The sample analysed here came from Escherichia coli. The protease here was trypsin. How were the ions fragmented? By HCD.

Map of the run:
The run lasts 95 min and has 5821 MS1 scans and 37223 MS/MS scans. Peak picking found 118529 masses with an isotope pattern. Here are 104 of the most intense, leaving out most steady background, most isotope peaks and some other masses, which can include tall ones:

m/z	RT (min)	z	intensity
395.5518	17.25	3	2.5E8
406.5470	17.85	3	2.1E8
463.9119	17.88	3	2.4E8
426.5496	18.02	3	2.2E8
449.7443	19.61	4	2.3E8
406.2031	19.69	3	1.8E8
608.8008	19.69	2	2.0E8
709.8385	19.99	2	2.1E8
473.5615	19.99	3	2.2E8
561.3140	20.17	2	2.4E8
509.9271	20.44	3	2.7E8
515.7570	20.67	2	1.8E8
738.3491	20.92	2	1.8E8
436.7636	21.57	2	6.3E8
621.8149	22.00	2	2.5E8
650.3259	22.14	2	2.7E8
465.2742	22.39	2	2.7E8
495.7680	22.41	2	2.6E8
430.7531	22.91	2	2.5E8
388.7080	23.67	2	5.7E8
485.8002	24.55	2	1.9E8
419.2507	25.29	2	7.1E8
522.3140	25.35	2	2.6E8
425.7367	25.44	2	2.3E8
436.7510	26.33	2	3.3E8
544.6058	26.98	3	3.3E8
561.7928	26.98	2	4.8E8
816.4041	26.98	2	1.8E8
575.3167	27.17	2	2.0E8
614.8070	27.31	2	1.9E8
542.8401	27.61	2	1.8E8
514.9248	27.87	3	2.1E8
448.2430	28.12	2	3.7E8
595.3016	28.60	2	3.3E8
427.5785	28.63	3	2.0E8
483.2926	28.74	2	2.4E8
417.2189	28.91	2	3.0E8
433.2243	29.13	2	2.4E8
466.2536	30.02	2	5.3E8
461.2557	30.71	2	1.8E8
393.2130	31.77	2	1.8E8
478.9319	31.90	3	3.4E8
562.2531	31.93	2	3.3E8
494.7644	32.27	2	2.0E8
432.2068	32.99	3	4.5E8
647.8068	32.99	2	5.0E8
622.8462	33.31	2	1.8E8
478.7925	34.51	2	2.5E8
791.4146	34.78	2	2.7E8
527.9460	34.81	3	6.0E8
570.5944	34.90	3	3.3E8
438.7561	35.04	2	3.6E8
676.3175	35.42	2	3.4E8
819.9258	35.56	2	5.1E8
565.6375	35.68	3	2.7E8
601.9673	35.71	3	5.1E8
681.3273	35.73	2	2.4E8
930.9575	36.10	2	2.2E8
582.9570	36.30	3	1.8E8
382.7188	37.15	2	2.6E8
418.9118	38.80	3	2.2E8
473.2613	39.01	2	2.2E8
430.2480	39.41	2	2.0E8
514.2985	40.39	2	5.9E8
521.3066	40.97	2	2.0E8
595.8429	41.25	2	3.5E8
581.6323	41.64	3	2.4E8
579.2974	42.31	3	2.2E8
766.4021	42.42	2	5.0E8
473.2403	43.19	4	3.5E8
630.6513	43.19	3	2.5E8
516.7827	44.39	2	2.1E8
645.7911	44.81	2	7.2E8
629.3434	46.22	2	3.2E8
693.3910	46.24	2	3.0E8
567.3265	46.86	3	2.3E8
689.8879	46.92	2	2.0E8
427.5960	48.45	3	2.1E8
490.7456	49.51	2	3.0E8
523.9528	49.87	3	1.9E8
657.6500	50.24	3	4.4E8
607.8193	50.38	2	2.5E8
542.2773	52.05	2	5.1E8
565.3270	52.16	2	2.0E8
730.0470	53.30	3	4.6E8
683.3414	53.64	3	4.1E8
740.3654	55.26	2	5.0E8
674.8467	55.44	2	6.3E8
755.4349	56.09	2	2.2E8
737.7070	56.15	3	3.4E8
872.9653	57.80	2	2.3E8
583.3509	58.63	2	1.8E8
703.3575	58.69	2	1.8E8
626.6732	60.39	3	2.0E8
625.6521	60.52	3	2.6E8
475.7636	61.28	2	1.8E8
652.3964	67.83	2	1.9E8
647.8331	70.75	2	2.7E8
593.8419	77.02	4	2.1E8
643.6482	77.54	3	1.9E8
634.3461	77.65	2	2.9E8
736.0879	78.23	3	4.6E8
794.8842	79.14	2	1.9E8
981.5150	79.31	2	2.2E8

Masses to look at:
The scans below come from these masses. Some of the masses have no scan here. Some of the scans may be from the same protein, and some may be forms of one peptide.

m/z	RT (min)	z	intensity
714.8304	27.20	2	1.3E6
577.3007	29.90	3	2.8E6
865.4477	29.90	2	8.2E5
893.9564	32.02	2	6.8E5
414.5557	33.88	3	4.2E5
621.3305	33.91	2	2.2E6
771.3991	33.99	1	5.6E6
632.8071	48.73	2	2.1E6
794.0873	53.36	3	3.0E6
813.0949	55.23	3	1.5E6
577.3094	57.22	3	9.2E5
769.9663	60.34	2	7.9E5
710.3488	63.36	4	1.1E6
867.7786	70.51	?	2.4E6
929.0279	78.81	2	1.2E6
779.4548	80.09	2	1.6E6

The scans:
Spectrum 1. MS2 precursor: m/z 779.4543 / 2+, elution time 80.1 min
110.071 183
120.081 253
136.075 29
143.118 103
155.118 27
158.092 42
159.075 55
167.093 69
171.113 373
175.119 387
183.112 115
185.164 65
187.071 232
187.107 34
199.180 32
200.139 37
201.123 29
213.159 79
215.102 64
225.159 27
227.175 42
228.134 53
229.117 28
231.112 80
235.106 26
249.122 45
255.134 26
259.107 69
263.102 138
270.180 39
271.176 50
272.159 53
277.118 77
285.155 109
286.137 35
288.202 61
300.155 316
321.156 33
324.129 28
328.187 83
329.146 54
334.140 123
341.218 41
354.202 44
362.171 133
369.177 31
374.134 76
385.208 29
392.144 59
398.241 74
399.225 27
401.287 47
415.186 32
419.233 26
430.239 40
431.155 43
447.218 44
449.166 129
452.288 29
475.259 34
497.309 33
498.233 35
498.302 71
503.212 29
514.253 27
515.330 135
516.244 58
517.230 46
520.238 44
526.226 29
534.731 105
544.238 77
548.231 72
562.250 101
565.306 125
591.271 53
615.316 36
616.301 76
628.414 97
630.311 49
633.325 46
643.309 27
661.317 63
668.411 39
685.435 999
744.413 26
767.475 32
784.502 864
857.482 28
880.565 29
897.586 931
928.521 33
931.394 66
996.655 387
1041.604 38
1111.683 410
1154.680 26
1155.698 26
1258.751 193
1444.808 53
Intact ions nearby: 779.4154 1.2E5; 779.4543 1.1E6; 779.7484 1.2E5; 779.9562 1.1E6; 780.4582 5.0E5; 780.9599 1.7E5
Putative IDs: {"LGEFDVLVGINLLR": "99%"}
Protein: UvrABC system protein B (uvrB, P0A8F9)
Fragment matches: 685.435 y6, 897.586 y8, 784.502 y7, 1111.683 y10, 175.119 y1, 996.655 y9, 171.113 b2, 300.155 b3, 120.081 immonium F, 187.071 internal-GE, 1258.751 y11, 263.102 internal-FD, 515.330 y4, 362.171 internal-FDV, 449.166 internal-GEFD, 334.140 internal-GEF, 285.155 internal-GIN, 143.118 a2, 562.250 b5, 628.414 y5, 328.187 internal-DVL, 213.159 internal-VL, 544.238 b5-H2O, 277.118 internal-EF, 374.134 internal-EFD-H2O, 398.241 internal-GINL, 498.302 y4-NH3, 259.107 internal-EF-H2O, 185.164 internal-VL-CO, 215.102 internal-DV, 661.317 b6, 288.202 y2, 392.144 internal-EFD, 159.075 internal-GE-CO, 228.134 internal-IN, 1444.808 y13, 272.159 a3, 271.176 y2-NH3, 401.287 y3, 633.325 a6, 249.122 internal-EF-CO, 227.175 internal-LL, 158.092 y1-NH3, 341.218 internal-INL, 270.180 internal-LVG, 668.411 y6-NH3, 200.139 internal-IN-CO, 187.107 internal-DV-CO, 767.475 y7-NH3, 199.180 internal-LL-CO, 880.565 y8-NH3, 643.309 b6-H2O, 235.106 internal-FD-CO

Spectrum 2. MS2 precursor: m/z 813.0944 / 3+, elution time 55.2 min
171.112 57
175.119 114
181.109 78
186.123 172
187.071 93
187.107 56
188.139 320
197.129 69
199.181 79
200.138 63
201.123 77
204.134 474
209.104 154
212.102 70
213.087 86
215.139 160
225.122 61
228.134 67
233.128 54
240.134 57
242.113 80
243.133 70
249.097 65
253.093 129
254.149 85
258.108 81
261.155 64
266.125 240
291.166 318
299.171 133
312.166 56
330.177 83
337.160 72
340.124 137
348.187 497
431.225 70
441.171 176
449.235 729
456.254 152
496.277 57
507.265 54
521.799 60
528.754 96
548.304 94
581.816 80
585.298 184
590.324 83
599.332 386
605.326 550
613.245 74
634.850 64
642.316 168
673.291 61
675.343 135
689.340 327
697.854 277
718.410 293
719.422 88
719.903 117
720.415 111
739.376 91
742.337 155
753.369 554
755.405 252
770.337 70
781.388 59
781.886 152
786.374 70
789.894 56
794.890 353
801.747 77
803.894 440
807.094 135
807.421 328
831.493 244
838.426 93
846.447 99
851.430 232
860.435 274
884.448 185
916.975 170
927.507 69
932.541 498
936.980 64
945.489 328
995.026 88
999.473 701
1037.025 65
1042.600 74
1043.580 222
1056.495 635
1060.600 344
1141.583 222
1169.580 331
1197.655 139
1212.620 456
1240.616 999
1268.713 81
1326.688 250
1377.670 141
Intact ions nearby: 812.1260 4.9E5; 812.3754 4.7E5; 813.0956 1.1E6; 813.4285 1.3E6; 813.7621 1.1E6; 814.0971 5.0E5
Putative IDs: {"RLE(cam)EGLEDGLAHQTLLGVTGSGK": "25%", "(cam)-RLEEGLEDGLAHQTLLGVTGSGK": "15%", "none of these": "60%"}
Same sequence; the site is what is uncertain.
Protein: UvrABC system protein B (uvrB, P0A8F9), if the peptide is right
Fragment matches under the best match: 1240.616 b11, 449.235 y5, 999.473 b8, 1056.495 b9, 753.369 b13++, 605.326 y7, 932.541 y10, 348.187 y4, 204.134 y2, 1212.620 a11, 803.894 b14++, 599.332 y12++, 794.890 b14-H2O++, 1060.600 y11, 1169.580 b10, 807.421 prec-NH3+++, 945.489 b17++, 689.340 b12++, 291.166 y3, 718.410 y8, 860.435 b15++, 755.405 b6, 831.493 y9, 266.125 internal-HQ, 851.430 b15-H2O++, 1141.583 a10, 1043.580 y11-NH3, 884.448 b7, 585.298 b4, 186.123 y2-H2O, 916.975 b16++, 642.316 b5, 215.139 internal-TL, 209.104 internal-AH, 456.254 b3, 1377.670 b12, 1197.655 y12, 807.094 prec-H2O+++, 719.903 y15++, 528.754 b9++, 548.304 y6, 187.071 internal-EG, 995.026 b18++, 330.177 y4-H2O, 590.324 y12-H2O++, 181.109 internal-AH-CO, 201.123 internal-VT, 337.160 internal-AHQ, 431.225 y5-H2O, 243.133 internal-LE, 197.129 internal-TL-H2O, 1037.025 b19-NH3++, 936.980 b17-NH3++, 634.850 y13++, 225.122 y5++, 521.799 y11-H2O++, 171.112 internal-GL, 187.107 y2-NH3

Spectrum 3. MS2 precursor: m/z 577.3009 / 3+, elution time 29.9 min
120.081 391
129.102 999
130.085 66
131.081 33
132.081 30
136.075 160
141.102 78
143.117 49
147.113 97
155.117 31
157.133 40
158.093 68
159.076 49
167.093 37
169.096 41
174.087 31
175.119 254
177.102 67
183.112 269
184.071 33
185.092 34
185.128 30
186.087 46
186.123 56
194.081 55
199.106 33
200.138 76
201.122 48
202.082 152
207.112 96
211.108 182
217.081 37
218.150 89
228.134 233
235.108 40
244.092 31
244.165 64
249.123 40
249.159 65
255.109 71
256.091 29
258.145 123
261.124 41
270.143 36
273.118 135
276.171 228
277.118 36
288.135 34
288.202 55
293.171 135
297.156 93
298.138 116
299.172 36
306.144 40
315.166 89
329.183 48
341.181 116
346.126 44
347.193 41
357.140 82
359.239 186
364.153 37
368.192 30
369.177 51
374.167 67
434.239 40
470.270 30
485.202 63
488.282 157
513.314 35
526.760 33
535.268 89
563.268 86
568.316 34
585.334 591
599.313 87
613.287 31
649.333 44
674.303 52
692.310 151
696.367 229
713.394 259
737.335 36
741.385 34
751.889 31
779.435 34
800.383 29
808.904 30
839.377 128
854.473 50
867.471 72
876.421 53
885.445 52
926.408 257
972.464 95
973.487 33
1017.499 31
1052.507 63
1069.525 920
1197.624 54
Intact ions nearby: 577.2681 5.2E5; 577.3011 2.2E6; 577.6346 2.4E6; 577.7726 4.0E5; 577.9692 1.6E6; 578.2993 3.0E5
Putative IDs: {"LNSAFKPSGDQPEAIR": "99%"}
Protein: UvrABC system protein B (uvrB, P0A8F9)
Fragment matches: 1069.525 y10, 585.334 y5, 120.081 immonium F, 713.394 y6, 175.119 y1, 228.134 b2, 696.367 y6-NH3, 276.171 internal-FK, 359.239 y3, 211.108 b2-NH3, 488.282 y4, 202.082 internal-NS, 273.118 internal-NSA, 293.171 y5++, 298.138 b3-NH3, 972.464 y9, 297.156 b3-H2O, 315.166 b3, 535.268 y10++, 599.313 y11++, 357.140 internal-PSGD, 200.138 a2, 255.109 internal-NSA-H2O, 158.093 y1-NH3, 1052.507 y10-NH3, 288.202 y2, 1197.624 y11, 885.445 y8, 369.177 b4-NH3, 159.076 internal-SA, 434.239 internal-SAFK, 306.144 internal-SAF, 157.133 internal-AI-CO, 288.135 internal-SAF-H2O, 741.385 b7-NH3, 185.092 internal-PS, 184.071 internal-NS-H2O, 131.081 internal-SA-CO, 244.092 internal-DQ, 174.087 internal-NS-CO, 751.889 y14++, 1017.499 b10, 808.904 y15++, 470.270 y4-H2O, 185.128 internal-AI, 368.192 b4-H2O, 800.383 y15-NH3++

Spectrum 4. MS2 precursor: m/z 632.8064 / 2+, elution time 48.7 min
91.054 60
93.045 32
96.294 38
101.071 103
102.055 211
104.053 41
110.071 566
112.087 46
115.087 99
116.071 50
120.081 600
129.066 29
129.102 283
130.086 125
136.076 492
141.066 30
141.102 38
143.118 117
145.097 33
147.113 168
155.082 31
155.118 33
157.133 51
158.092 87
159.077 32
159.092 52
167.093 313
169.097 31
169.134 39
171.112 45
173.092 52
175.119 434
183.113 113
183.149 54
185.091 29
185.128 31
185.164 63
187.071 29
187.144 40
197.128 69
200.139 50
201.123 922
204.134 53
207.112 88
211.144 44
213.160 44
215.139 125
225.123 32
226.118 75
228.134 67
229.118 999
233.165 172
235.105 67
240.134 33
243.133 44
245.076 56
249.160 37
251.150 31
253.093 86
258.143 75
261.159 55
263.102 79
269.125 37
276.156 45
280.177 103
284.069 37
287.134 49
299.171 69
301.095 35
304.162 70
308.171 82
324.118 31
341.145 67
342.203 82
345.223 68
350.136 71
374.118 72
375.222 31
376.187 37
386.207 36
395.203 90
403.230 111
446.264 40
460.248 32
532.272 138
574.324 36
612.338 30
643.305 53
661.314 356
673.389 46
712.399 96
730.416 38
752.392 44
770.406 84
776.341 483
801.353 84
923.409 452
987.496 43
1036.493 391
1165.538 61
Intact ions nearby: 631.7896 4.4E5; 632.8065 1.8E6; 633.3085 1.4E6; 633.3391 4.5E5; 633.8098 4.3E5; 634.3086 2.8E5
Putative IDs: {"VELFDEEVER": "99%"}
Protein: UvrABC system protein B (uvrB, P0A8F9)
Fragment matches: 229.118 b2, 201.123 a2, 120.081 immonium F, 776.341 y6, 923.409 y7, 175.119 y1, 1036.493 y8, 661.314 y5, 102.055 immonium E, 233.165 internal-LF-CO, 532.272 y4, 215.139 internal-EL-CO, 403.230 y3, 158.092 y1-NH3, 342.203 b3, 263.102 internal-FD, 374.118 internal-DEE, 304.162 y2, 1165.538 y9, 245.076 internal-DE, 261.159 internal-LF, 643.305 y5-H2O, 287.134 y2-NH3, 112.087 immonium R-NH3, 243.133 internal-EL, 376.187 internal-LFD, 386.207 y3-NH3, 225.123 internal-EL-H2O

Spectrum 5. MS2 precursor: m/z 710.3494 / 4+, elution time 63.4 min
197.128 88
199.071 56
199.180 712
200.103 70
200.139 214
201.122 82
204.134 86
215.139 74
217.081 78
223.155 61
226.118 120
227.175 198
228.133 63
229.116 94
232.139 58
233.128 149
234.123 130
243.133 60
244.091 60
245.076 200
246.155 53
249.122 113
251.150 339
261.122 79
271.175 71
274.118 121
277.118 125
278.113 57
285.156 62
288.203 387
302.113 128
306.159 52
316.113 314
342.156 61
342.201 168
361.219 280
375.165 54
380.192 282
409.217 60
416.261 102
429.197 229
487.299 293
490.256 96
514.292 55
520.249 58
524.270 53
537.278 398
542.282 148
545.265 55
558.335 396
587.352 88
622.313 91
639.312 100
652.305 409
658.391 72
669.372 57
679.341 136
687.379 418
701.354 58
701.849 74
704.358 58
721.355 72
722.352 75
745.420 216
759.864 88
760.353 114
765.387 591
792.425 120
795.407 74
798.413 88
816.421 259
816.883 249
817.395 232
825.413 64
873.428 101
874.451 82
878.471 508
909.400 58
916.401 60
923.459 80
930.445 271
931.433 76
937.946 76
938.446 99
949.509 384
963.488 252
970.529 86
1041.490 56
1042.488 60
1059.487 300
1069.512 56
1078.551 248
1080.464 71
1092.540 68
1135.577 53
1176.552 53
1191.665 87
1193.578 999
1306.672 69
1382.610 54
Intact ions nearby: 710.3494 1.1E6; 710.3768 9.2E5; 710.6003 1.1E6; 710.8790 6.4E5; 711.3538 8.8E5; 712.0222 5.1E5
Putative IDs: {"IHELEGLMMQHAQNLEFEEAAQIR at M+1": "99%"}
Protein: UvrABC system protein B (uvrB, P0A8F9)
Fragment matches: 687.379 y6, 558.335 y5, 288.203 y2, 251.150 b2, 487.299 y4, 380.192 b3, 816.421 y7, 963.488 y8, 816.883 b14++, 429.197 internal-ELEG, 679.341 b6, 792.425 b7, 416.261 y3, 873.428 b15++, 938.446 b16++ iso1, 622.313 b5, 798.413 y7-H2O, 759.864 b13++, 923.459 b8, 937.946 b16++, 271.175 y2-NH3, 1092.540 y9, 223.155 a2, 669.372 y6-H2O

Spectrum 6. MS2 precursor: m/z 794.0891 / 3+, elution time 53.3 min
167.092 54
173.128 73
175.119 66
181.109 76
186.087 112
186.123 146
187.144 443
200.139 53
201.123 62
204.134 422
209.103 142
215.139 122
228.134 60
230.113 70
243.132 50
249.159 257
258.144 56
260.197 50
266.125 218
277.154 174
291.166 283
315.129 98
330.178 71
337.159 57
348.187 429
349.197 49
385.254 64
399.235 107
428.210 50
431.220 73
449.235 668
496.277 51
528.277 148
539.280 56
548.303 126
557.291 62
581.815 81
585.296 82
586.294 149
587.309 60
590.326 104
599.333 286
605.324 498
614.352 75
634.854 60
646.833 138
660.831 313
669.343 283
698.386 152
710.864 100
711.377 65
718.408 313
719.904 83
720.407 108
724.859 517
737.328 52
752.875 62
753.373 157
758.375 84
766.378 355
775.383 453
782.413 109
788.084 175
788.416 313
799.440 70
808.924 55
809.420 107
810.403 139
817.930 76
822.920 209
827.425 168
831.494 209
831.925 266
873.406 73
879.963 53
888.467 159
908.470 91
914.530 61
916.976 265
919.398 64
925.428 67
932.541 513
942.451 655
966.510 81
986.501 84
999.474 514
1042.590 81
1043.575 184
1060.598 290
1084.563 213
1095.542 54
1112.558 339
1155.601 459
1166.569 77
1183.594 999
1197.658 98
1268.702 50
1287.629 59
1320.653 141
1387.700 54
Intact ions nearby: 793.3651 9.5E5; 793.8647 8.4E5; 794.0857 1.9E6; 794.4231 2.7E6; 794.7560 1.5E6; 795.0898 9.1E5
Putative IDs: {"RLEEGLEDGLAHQTLLGVTGSGK": "99%"}
Protein: UvrABC system protein B (uvrB, P0A8F9)
Fragment matches: 1183.594 b11, 449.235 y5, 942.451 b8, 724.859 b13++, 999.474 b9, 932.541 y10, 605.324 y7, 1155.601 a11, 775.383 b14++, 187.144 internal-TL-CO, 348.187 y4, 204.134 y2, 766.378 b14-H2O++, 1112.558 b10, 718.408 y8, 788.416 prec-NH3+++, 660.831 b12++, 1060.598 y11, 599.333 y12++, 291.166 y3, 831.925 b15++, 916.976 b17++, 266.125 internal-HQ, 1084.563 a10, 831.494 y9, 822.920 b15-H2O++, 1043.575 y11-NH3, 788.084 prec-H2O+++, 827.425 b7, 888.467 b16++, 698.386 b6, 528.277 b4, 186.123 y2-H2O, 209.103 internal-AH, 1320.653 b12, 810.403 b7-NH3, 548.303 y6, 215.139 internal-TL, 720.407 y15++ iso1, 399.235 b3, 809.420 b7-H2O, 590.326 y12-H2O++, 1197.658 y12, 908.470 b17-NH3++, 719.904 y15++, 585.296 b5, 1042.590 y11-H2O, 966.510 b18++, 1166.569 b11-NH3, 181.109 internal-AH-CO, 431.220 y5-H2O, 173.128 internal-VT-CO, 330.178 y4-H2O, 230.113 internal-QT, 925.428 b8-NH3, 201.123 internal-VT, 914.530 y10-H2O, 634.854 y13++, 587.309 y7-H2O, 337.159 internal-AHQ, 258.144 internal-GVT, 243.132 internal-LE, 1268.702 y13

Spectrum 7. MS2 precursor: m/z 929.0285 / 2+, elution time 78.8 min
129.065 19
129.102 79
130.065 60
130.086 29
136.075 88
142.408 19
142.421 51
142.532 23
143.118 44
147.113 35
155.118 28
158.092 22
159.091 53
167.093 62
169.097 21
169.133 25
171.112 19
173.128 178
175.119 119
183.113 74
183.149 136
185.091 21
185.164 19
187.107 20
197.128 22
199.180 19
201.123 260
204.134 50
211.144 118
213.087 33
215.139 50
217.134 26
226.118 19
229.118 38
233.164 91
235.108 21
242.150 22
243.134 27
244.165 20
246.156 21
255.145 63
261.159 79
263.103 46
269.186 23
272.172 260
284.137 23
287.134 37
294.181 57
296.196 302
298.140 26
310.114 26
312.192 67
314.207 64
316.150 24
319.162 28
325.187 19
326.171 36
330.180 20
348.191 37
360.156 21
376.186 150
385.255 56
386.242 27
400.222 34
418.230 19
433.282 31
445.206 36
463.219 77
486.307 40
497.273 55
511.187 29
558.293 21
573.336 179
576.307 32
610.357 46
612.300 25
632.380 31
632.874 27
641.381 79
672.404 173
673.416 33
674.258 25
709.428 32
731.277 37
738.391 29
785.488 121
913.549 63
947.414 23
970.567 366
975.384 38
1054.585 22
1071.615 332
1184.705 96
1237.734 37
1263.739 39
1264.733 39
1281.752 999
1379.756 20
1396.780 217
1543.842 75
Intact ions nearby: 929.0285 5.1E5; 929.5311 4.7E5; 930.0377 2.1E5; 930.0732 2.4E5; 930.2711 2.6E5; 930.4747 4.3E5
Putative IDs: {"LSLFDPLTGQIVSTIPR": "99%"}
Protein: UvrABC system protein B (uvrB, P0A8F9)
Fragment matches: 1281.752 y12, 970.567 y9, 1071.615 y10, 296.196 b3-H2O, 201.123 b2, 272.172 y2, 1396.780 y13, 573.336 y5, 173.128 a2, 672.404 y6, 376.186 internal-LFD, 183.149 internal-PL-CO, 785.488 y7, 175.119 y1, 211.144 internal-PL, 1184.705 y11, 233.164 internal-LF-CO, 641.381 y12++, 261.159 internal-LF, 463.219 internal-SLFD, 1543.842 y14, 183.113 b2-H2O, 312.192 internal-PLT, 314.207 b3, 255.145 y2-NH3, 913.549 y8, 294.181 internal-PLT-H2O, 385.255 y3, 497.273 internal-PLTGQ, 215.139 internal-LT, 610.357 internal-PLTGQI, 263.103 internal-FD, 486.307 y4, 1264.733 y12-NH3, 1263.739 y12-H2O, 348.191 internal-SLF, 287.134 internal-TGQ, 326.171 internal-DPL, 400.222 internal-LTGQ, 213.087 internal-DP, 576.307 b5, 632.380 y12-H2O++, 158.092 y1-NH3, 1054.585 y10-NH3, 197.128 internal-LT-H2O, 242.150 internal-QI, 185.091 internal-DP-CO, 360.156 internal-FDP, 558.293 b5-H2O, 169.097 internal-VS-H2O, 235.108 internal-FD-CO, 187.107 internal-VS, 330.180 internal-SLF-H2O, 1379.756 y13-NH3

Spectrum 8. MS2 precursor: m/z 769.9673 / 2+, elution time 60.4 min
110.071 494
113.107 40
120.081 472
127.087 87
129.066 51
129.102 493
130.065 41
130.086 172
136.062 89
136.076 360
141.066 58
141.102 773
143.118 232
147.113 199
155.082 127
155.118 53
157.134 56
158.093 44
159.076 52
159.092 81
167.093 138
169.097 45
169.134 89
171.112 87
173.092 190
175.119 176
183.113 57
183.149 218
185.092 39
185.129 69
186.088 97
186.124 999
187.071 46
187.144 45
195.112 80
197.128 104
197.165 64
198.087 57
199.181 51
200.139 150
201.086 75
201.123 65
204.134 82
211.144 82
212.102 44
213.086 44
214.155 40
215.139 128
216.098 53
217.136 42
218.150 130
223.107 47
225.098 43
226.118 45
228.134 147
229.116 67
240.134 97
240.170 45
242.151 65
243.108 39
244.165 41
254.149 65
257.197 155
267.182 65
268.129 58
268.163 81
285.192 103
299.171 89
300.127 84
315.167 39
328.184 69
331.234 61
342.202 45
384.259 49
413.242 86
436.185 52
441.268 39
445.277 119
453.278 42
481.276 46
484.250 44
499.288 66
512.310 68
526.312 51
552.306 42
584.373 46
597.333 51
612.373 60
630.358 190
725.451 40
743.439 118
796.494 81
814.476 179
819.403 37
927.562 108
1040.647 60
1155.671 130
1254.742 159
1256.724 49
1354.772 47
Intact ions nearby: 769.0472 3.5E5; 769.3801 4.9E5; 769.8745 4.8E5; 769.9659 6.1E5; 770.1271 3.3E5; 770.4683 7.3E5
Putative IDs: {"(cam)-KVVDILALGQNIAK": "80%", "K(cam)VVDILALGQNIAK": "10%"}
Same sequence; the site is what is uncertain.
Protein: UvrABC system protein B (uvrB, P0A8F9)
Fragment matches under the best match: 186.124 b1, 129.102 y1-H2O, 147.113 y1, 630.358 y6, 814.476 y8, 130.086 y1-NH3, 1254.742 y12, 257.197 a2, 200.139 y2-H2O, 1155.671 y11, 218.150 y2, 445.277 y4, 743.439 y7, 927.562 y9, 285.192 b2, 299.171 internal-LGQ, 413.242 internal-DILA, 300.127 internal-GQN, 268.163 b2-NH3, 796.494 b7, 328.184 internal-VDI, 512.310 y10-NH3++, 499.288 b4, 242.151 internal-ALG, 201.123 y2-NH3, 267.182 b2-H2O, 331.234 y3, 612.373 b5, 1040.647 y10, 384.259 b3, 481.276 b4-H2O, 584.373 a5, 342.202 internal-DIL, 725.451 b6, 441.268 internal-VDIL

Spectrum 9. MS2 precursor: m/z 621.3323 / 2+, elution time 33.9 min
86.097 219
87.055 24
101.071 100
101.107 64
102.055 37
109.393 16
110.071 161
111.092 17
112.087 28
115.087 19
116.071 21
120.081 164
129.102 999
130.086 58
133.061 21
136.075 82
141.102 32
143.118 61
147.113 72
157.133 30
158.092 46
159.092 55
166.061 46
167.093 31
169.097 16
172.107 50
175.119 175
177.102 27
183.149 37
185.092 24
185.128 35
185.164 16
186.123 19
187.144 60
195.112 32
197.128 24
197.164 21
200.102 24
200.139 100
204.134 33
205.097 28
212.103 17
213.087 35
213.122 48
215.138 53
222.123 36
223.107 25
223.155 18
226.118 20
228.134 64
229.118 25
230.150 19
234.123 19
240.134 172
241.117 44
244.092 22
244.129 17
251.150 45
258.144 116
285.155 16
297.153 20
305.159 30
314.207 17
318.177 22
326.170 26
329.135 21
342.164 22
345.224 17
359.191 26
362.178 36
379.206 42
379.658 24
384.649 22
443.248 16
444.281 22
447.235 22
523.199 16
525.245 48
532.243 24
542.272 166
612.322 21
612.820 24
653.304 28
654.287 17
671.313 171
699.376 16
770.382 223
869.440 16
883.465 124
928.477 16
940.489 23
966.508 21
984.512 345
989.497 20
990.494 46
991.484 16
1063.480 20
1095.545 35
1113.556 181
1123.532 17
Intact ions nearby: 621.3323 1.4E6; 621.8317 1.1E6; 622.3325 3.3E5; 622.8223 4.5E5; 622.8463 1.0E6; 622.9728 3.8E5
Putative IDs: {"KETLVEYGFR": "99%"}
Protein: UvrABC system protein B (uvrB, P0A8F9)
Fragment matches: 984.512 y8, 770.382 y6, 86.097 immonium L/I, 1113.556 y9, 175.119 y1, 240.134 b2-H2O, 671.313 y5, 542.272 y4, 120.081 immonium F, 883.465 y7, 258.144 b2, 136.075 immonium Y, 101.107 a1, 187.144 internal-TL-CO, 215.138 internal-TL, 525.245 y4-NH3, 158.092 y1-NH3, 241.117 b2-NH3, 379.206 y3, 102.055 immonium E, 362.178 y3-NH3, 1095.545 y9-H2O, 305.159 y2-NH3, 653.304 y5-H2O, 112.087 immonium R-NH3, 205.097 internal-GF, 177.102 internal-GF-CO, 359.191 b3, 229.118 internal-VE, 612.820 prec-NH3++, 197.128 internal-TL-H2O, 342.164 b3-NH3, 612.322 prec-H2O++, 966.508 y8-H2O, 230.150 a2, 314.207 internal-TLV, 654.287 y5-NH3, 443.248 internal-ETLV

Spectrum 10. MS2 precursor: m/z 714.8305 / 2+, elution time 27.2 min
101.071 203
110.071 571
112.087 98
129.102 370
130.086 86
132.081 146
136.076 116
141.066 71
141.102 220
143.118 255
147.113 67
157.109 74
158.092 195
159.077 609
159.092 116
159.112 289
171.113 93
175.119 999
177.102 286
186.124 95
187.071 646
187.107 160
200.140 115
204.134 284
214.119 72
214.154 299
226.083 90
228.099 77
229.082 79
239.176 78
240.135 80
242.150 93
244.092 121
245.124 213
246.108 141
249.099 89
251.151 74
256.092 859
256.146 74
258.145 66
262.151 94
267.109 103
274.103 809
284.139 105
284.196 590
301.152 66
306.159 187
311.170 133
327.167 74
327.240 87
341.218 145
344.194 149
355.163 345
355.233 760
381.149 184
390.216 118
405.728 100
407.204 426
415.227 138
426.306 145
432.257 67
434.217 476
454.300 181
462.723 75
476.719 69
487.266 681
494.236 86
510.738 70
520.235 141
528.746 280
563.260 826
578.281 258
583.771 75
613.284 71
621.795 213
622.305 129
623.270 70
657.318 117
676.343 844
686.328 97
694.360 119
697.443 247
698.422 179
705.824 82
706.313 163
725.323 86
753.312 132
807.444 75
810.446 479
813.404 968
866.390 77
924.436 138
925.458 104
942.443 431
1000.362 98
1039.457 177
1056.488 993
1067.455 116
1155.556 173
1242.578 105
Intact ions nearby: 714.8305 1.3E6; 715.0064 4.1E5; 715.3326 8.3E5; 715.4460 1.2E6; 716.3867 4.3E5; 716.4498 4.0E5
Putative IDs: {"DASVNEHIEQMR": "99%"}
Protein: UvrABC system protein B (uvrB, P0A8F9)
Fragment matches: 175.119 y1, 1056.488 y8, 813.404 y6, 256.092 b3-H2O, 676.343 y5, 563.260 y4, 274.103 b3, 187.071 b2, 159.077 a2, 110.071 immonium H, 434.217 y3, 942.443 y7, 407.204 y6++, 355.163 b4-H2O, 159.112 internal-SV-CO, 528.746 y8++, 578.281 y9++, 621.795 y10++, 101.071 immonium Q, 158.092 y1-NH3, 306.159 y2, 381.149 internal-NEH, 1039.457 y8-NH3, 1155.556 y9, 706.313 prec-NH3++, 187.107 internal-SV, 246.108 a3, 520.235 y8-NH3++, 924.436 y7-H2O, 753.312 b7, 244.092 internal-NE, 657.318 y11++, 1242.578 y10, 267.109 internal-EH, 112.087 immonium R-NH3, 186.124 internal-VN-CO, 226.083 internal-NE-H2O, 249.099 internal-EH-H2O, 494.236 internal-NEHI, 725.323 a7, 705.824 prec-H2O++, 240.135 internal-ASV-H2O, 462.723 y7-H2O++, 157.109 y1-H2O, 251.151 internal-HI, 214.119 internal-VN, 613.284 y10-NH3++, 301.152 internal-SVN, 258.145 internal-ASV

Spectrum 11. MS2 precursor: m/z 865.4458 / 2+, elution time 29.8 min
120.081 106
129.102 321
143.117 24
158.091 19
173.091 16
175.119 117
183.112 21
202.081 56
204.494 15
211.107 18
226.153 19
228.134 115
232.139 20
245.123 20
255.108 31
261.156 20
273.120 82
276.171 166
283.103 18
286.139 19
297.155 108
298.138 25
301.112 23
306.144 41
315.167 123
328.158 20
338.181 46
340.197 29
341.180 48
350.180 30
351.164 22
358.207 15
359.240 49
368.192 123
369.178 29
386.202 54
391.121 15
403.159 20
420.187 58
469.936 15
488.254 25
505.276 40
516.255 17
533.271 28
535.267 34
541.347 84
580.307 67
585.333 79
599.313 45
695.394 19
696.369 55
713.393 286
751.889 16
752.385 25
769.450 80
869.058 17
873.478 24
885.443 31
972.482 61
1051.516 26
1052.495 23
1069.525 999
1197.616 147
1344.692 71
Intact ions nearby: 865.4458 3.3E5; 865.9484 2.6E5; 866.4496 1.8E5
The same neutral mass as scan 3, at another charge and at about the same time. The peaks in common include that scan's y6, y8, y9, y10, y10++, y11, y11++ and y14++.
Putative IDs: {"LNSAFKPSGDQPEAIR": "99%"}
Protein: UvrABC system protein B (uvrB, P0A8F9)
Fragment matches: 1069.525 y10, 713.393 y6, 276.171 internal-FK, 1197.616 y11, 368.192 b4-H2O, 315.167 b3, 175.119 y1, 228.134 b2, 297.155 b3-H2O, 120.081 immonium F, 273.120 internal-NSA, 585.333 y5, 1344.692 y12, 972.482 y9, 420.187 internal-NSAF, 202.081 internal-NS, 696.369 y6-NH3, 386.202 b4, 359.240 y3, 599.313 y11++, 306.144 internal-SAF, 505.276 a5, 535.267 y10++, 885.443 y8, 255.108 internal-NSA-H2O, 369.178 b4-NH3, 533.271 b5, 1051.516 y10-H2O, 752.385 y14++ iso1, 298.138 b3-NH3, 1052.495 y10-NH3, 301.112 internal-GDQ, 158.091 y1-NH3, 226.153 internal-KP, 211.107 b2-NH3, 751.889 y14++, 358.207 a4

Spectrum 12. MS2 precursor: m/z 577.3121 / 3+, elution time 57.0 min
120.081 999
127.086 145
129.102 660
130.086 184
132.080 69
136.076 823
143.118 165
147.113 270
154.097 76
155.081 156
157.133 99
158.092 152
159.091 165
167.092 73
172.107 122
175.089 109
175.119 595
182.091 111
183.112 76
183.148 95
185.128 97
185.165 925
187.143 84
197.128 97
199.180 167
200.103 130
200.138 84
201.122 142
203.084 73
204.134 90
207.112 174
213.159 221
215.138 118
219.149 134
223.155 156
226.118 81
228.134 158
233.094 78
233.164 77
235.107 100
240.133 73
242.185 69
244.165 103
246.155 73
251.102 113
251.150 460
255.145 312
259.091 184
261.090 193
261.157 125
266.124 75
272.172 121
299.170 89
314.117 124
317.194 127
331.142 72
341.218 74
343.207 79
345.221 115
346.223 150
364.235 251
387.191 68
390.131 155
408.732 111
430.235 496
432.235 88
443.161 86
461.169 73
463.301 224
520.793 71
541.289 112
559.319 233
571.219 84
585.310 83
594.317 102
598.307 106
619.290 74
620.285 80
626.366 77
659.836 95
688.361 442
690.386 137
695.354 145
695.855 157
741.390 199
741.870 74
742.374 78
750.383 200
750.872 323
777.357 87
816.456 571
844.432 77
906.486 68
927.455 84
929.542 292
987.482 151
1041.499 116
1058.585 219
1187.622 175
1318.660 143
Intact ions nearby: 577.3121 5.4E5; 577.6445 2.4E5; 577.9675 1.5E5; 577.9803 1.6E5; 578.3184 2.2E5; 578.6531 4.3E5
Putative IDs: {"IVQAMEEIKEELAAR": "99%"}
Protein: UvrABC system protein B (uvrB, P0A8F9)
Fragment matches: 185.165 a2, 175.119 y1, 816.456 y7, 688.361 y6, 750.872 y13-NH3++, 929.542 y8, 559.319 y5, 213.159 b2, 1058.585 y9, 750.383 y13-H2O++, 1187.622 y10, 695.855 y12++ iso1, 390.131 internal-MEE, 158.092 y1-NH3, 695.354 y12++, 1318.660 y11, 317.194 y3, 408.732 y7++, 594.317 y10++, 659.836 y11++, 299.170 internal-VQA, 585.310 y10-H2O++, 341.218 b3, 246.155 y2, 461.169 internal-AMEE, 331.142 internal-QAM, 520.793 y9-H2O++
Another precursor seems to contribute: HLIVYDEGNLFSAPR [z=3] - 251.150 b2, 272.172 y2, 343.207 y3, 364.235 b3, 463.301 b4, 626.366 b5, 741.390 b6, 927.455 b8, 1041.499 b9

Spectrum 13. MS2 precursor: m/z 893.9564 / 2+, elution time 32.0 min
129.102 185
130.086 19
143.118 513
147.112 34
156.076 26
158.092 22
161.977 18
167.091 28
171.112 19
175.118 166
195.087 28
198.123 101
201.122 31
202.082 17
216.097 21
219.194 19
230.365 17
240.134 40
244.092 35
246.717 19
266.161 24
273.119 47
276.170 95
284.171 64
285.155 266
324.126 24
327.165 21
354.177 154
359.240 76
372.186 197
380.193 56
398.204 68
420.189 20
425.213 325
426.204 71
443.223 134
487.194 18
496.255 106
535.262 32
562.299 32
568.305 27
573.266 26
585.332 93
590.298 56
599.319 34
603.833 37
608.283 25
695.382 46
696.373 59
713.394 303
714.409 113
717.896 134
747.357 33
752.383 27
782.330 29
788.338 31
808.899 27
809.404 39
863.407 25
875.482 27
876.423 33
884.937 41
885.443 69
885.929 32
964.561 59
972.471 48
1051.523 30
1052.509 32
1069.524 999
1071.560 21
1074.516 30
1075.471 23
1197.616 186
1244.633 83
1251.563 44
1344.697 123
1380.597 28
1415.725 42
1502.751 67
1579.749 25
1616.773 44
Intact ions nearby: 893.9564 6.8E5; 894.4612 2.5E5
Against scan 3, this peptide measures about 57.02 Da heavier. Shared peaks include scan 3's y6, y8, y9, y10, y10++, y11, y11++ and y15++. Shifted by that mass: scan 3's b2 to 285.155, b3 to 372.186, b10 to 1074.516.
Putative IDs: {"(cam)-LNSAFKPSGDQPEAIR": "85%", "none of these": "15%"}
Protein: UvrABC system protein B (uvrB, P0A8F9)
Fragment matches: 1069.524 y10, 143.118 a1, 425.213 b4-H2O, 713.394 y6, 285.155 b2, 372.186 b3, 1197.616 y11, 175.118 y1, 354.177 b3-H2O, 443.223 b4, 1344.697 y12, 276.170 internal-FK, 585.332 y5, 359.240 y3, 426.204 b4-NH3, 885.443 y8, 1502.751 y14, 696.373 y6-NH3, 590.298 b5, 972.471 y9, 273.119 internal-NSA, 695.382 y6-H2O, 1616.773 y15, 1415.725 y13, 884.937 prec-H2O++, 809.404 y15++ iso1, 244.092 internal-DQ, 599.319 y11++, 562.299 a5, 1052.509 y10-NH3, 535.262 y10++, 1074.516 b10, 1051.523 y10-H2O, 568.305 y5-NH3, 808.899 y15++, 573.266 b5-NH3, 158.092 y1-NH3, 216.097 internal-DQ-CO, 420.189 internal-NSAF, 171.112 b1, 202.082 internal-NS

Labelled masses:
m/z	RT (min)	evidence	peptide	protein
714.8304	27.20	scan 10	DASVNEHIEQMR	uvrB
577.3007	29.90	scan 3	LNSAFKPSGDQPEAIR	uvrB
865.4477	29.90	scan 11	LNSAFKPSGDQPEAIR	uvrB
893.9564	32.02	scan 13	(cam)-LNSAFKPSGDQPEAIR	uvrB
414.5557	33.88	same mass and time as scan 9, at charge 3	KETLVEYGFR	uvrB
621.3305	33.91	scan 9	KETLVEYGFR	uvrB
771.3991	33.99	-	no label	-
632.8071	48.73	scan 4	VELFDEEVER	uvrB
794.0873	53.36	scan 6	RLEEGLEDGLAHQTLLGVTGSGK	uvrB
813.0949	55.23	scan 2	RLE(cam)EGLEDGLAHQTLLGVTGSGK (only a guess)	uvrB, if the peptide is right
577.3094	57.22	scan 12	IVQAMEEIKEELAAR	uvrB
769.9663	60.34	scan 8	(cam)-KVVDILALGQNIAK (site uncertain)	uvrB
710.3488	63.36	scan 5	IHELEGLMMQHAQNLEFEEAAQIR at M+1	uvrB
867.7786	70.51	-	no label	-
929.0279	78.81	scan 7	LSLFDPLTGQIVSTIPR	uvrB
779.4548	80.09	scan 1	LGEFDVLVGINLLR	uvrB

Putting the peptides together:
- Scans 1, 3, 4, 5, 6, 7, 8, 9, 10, 11, 12 and 13: 10 peptides of UvrABC system protein B (uvrB, P0A8F9). These scans cover residues 7-45, 112-123, 214-240, 256-270, 358-367, 494-507, 592-605 and 636-659 of its 673 residues. Scan 2 may belong here too.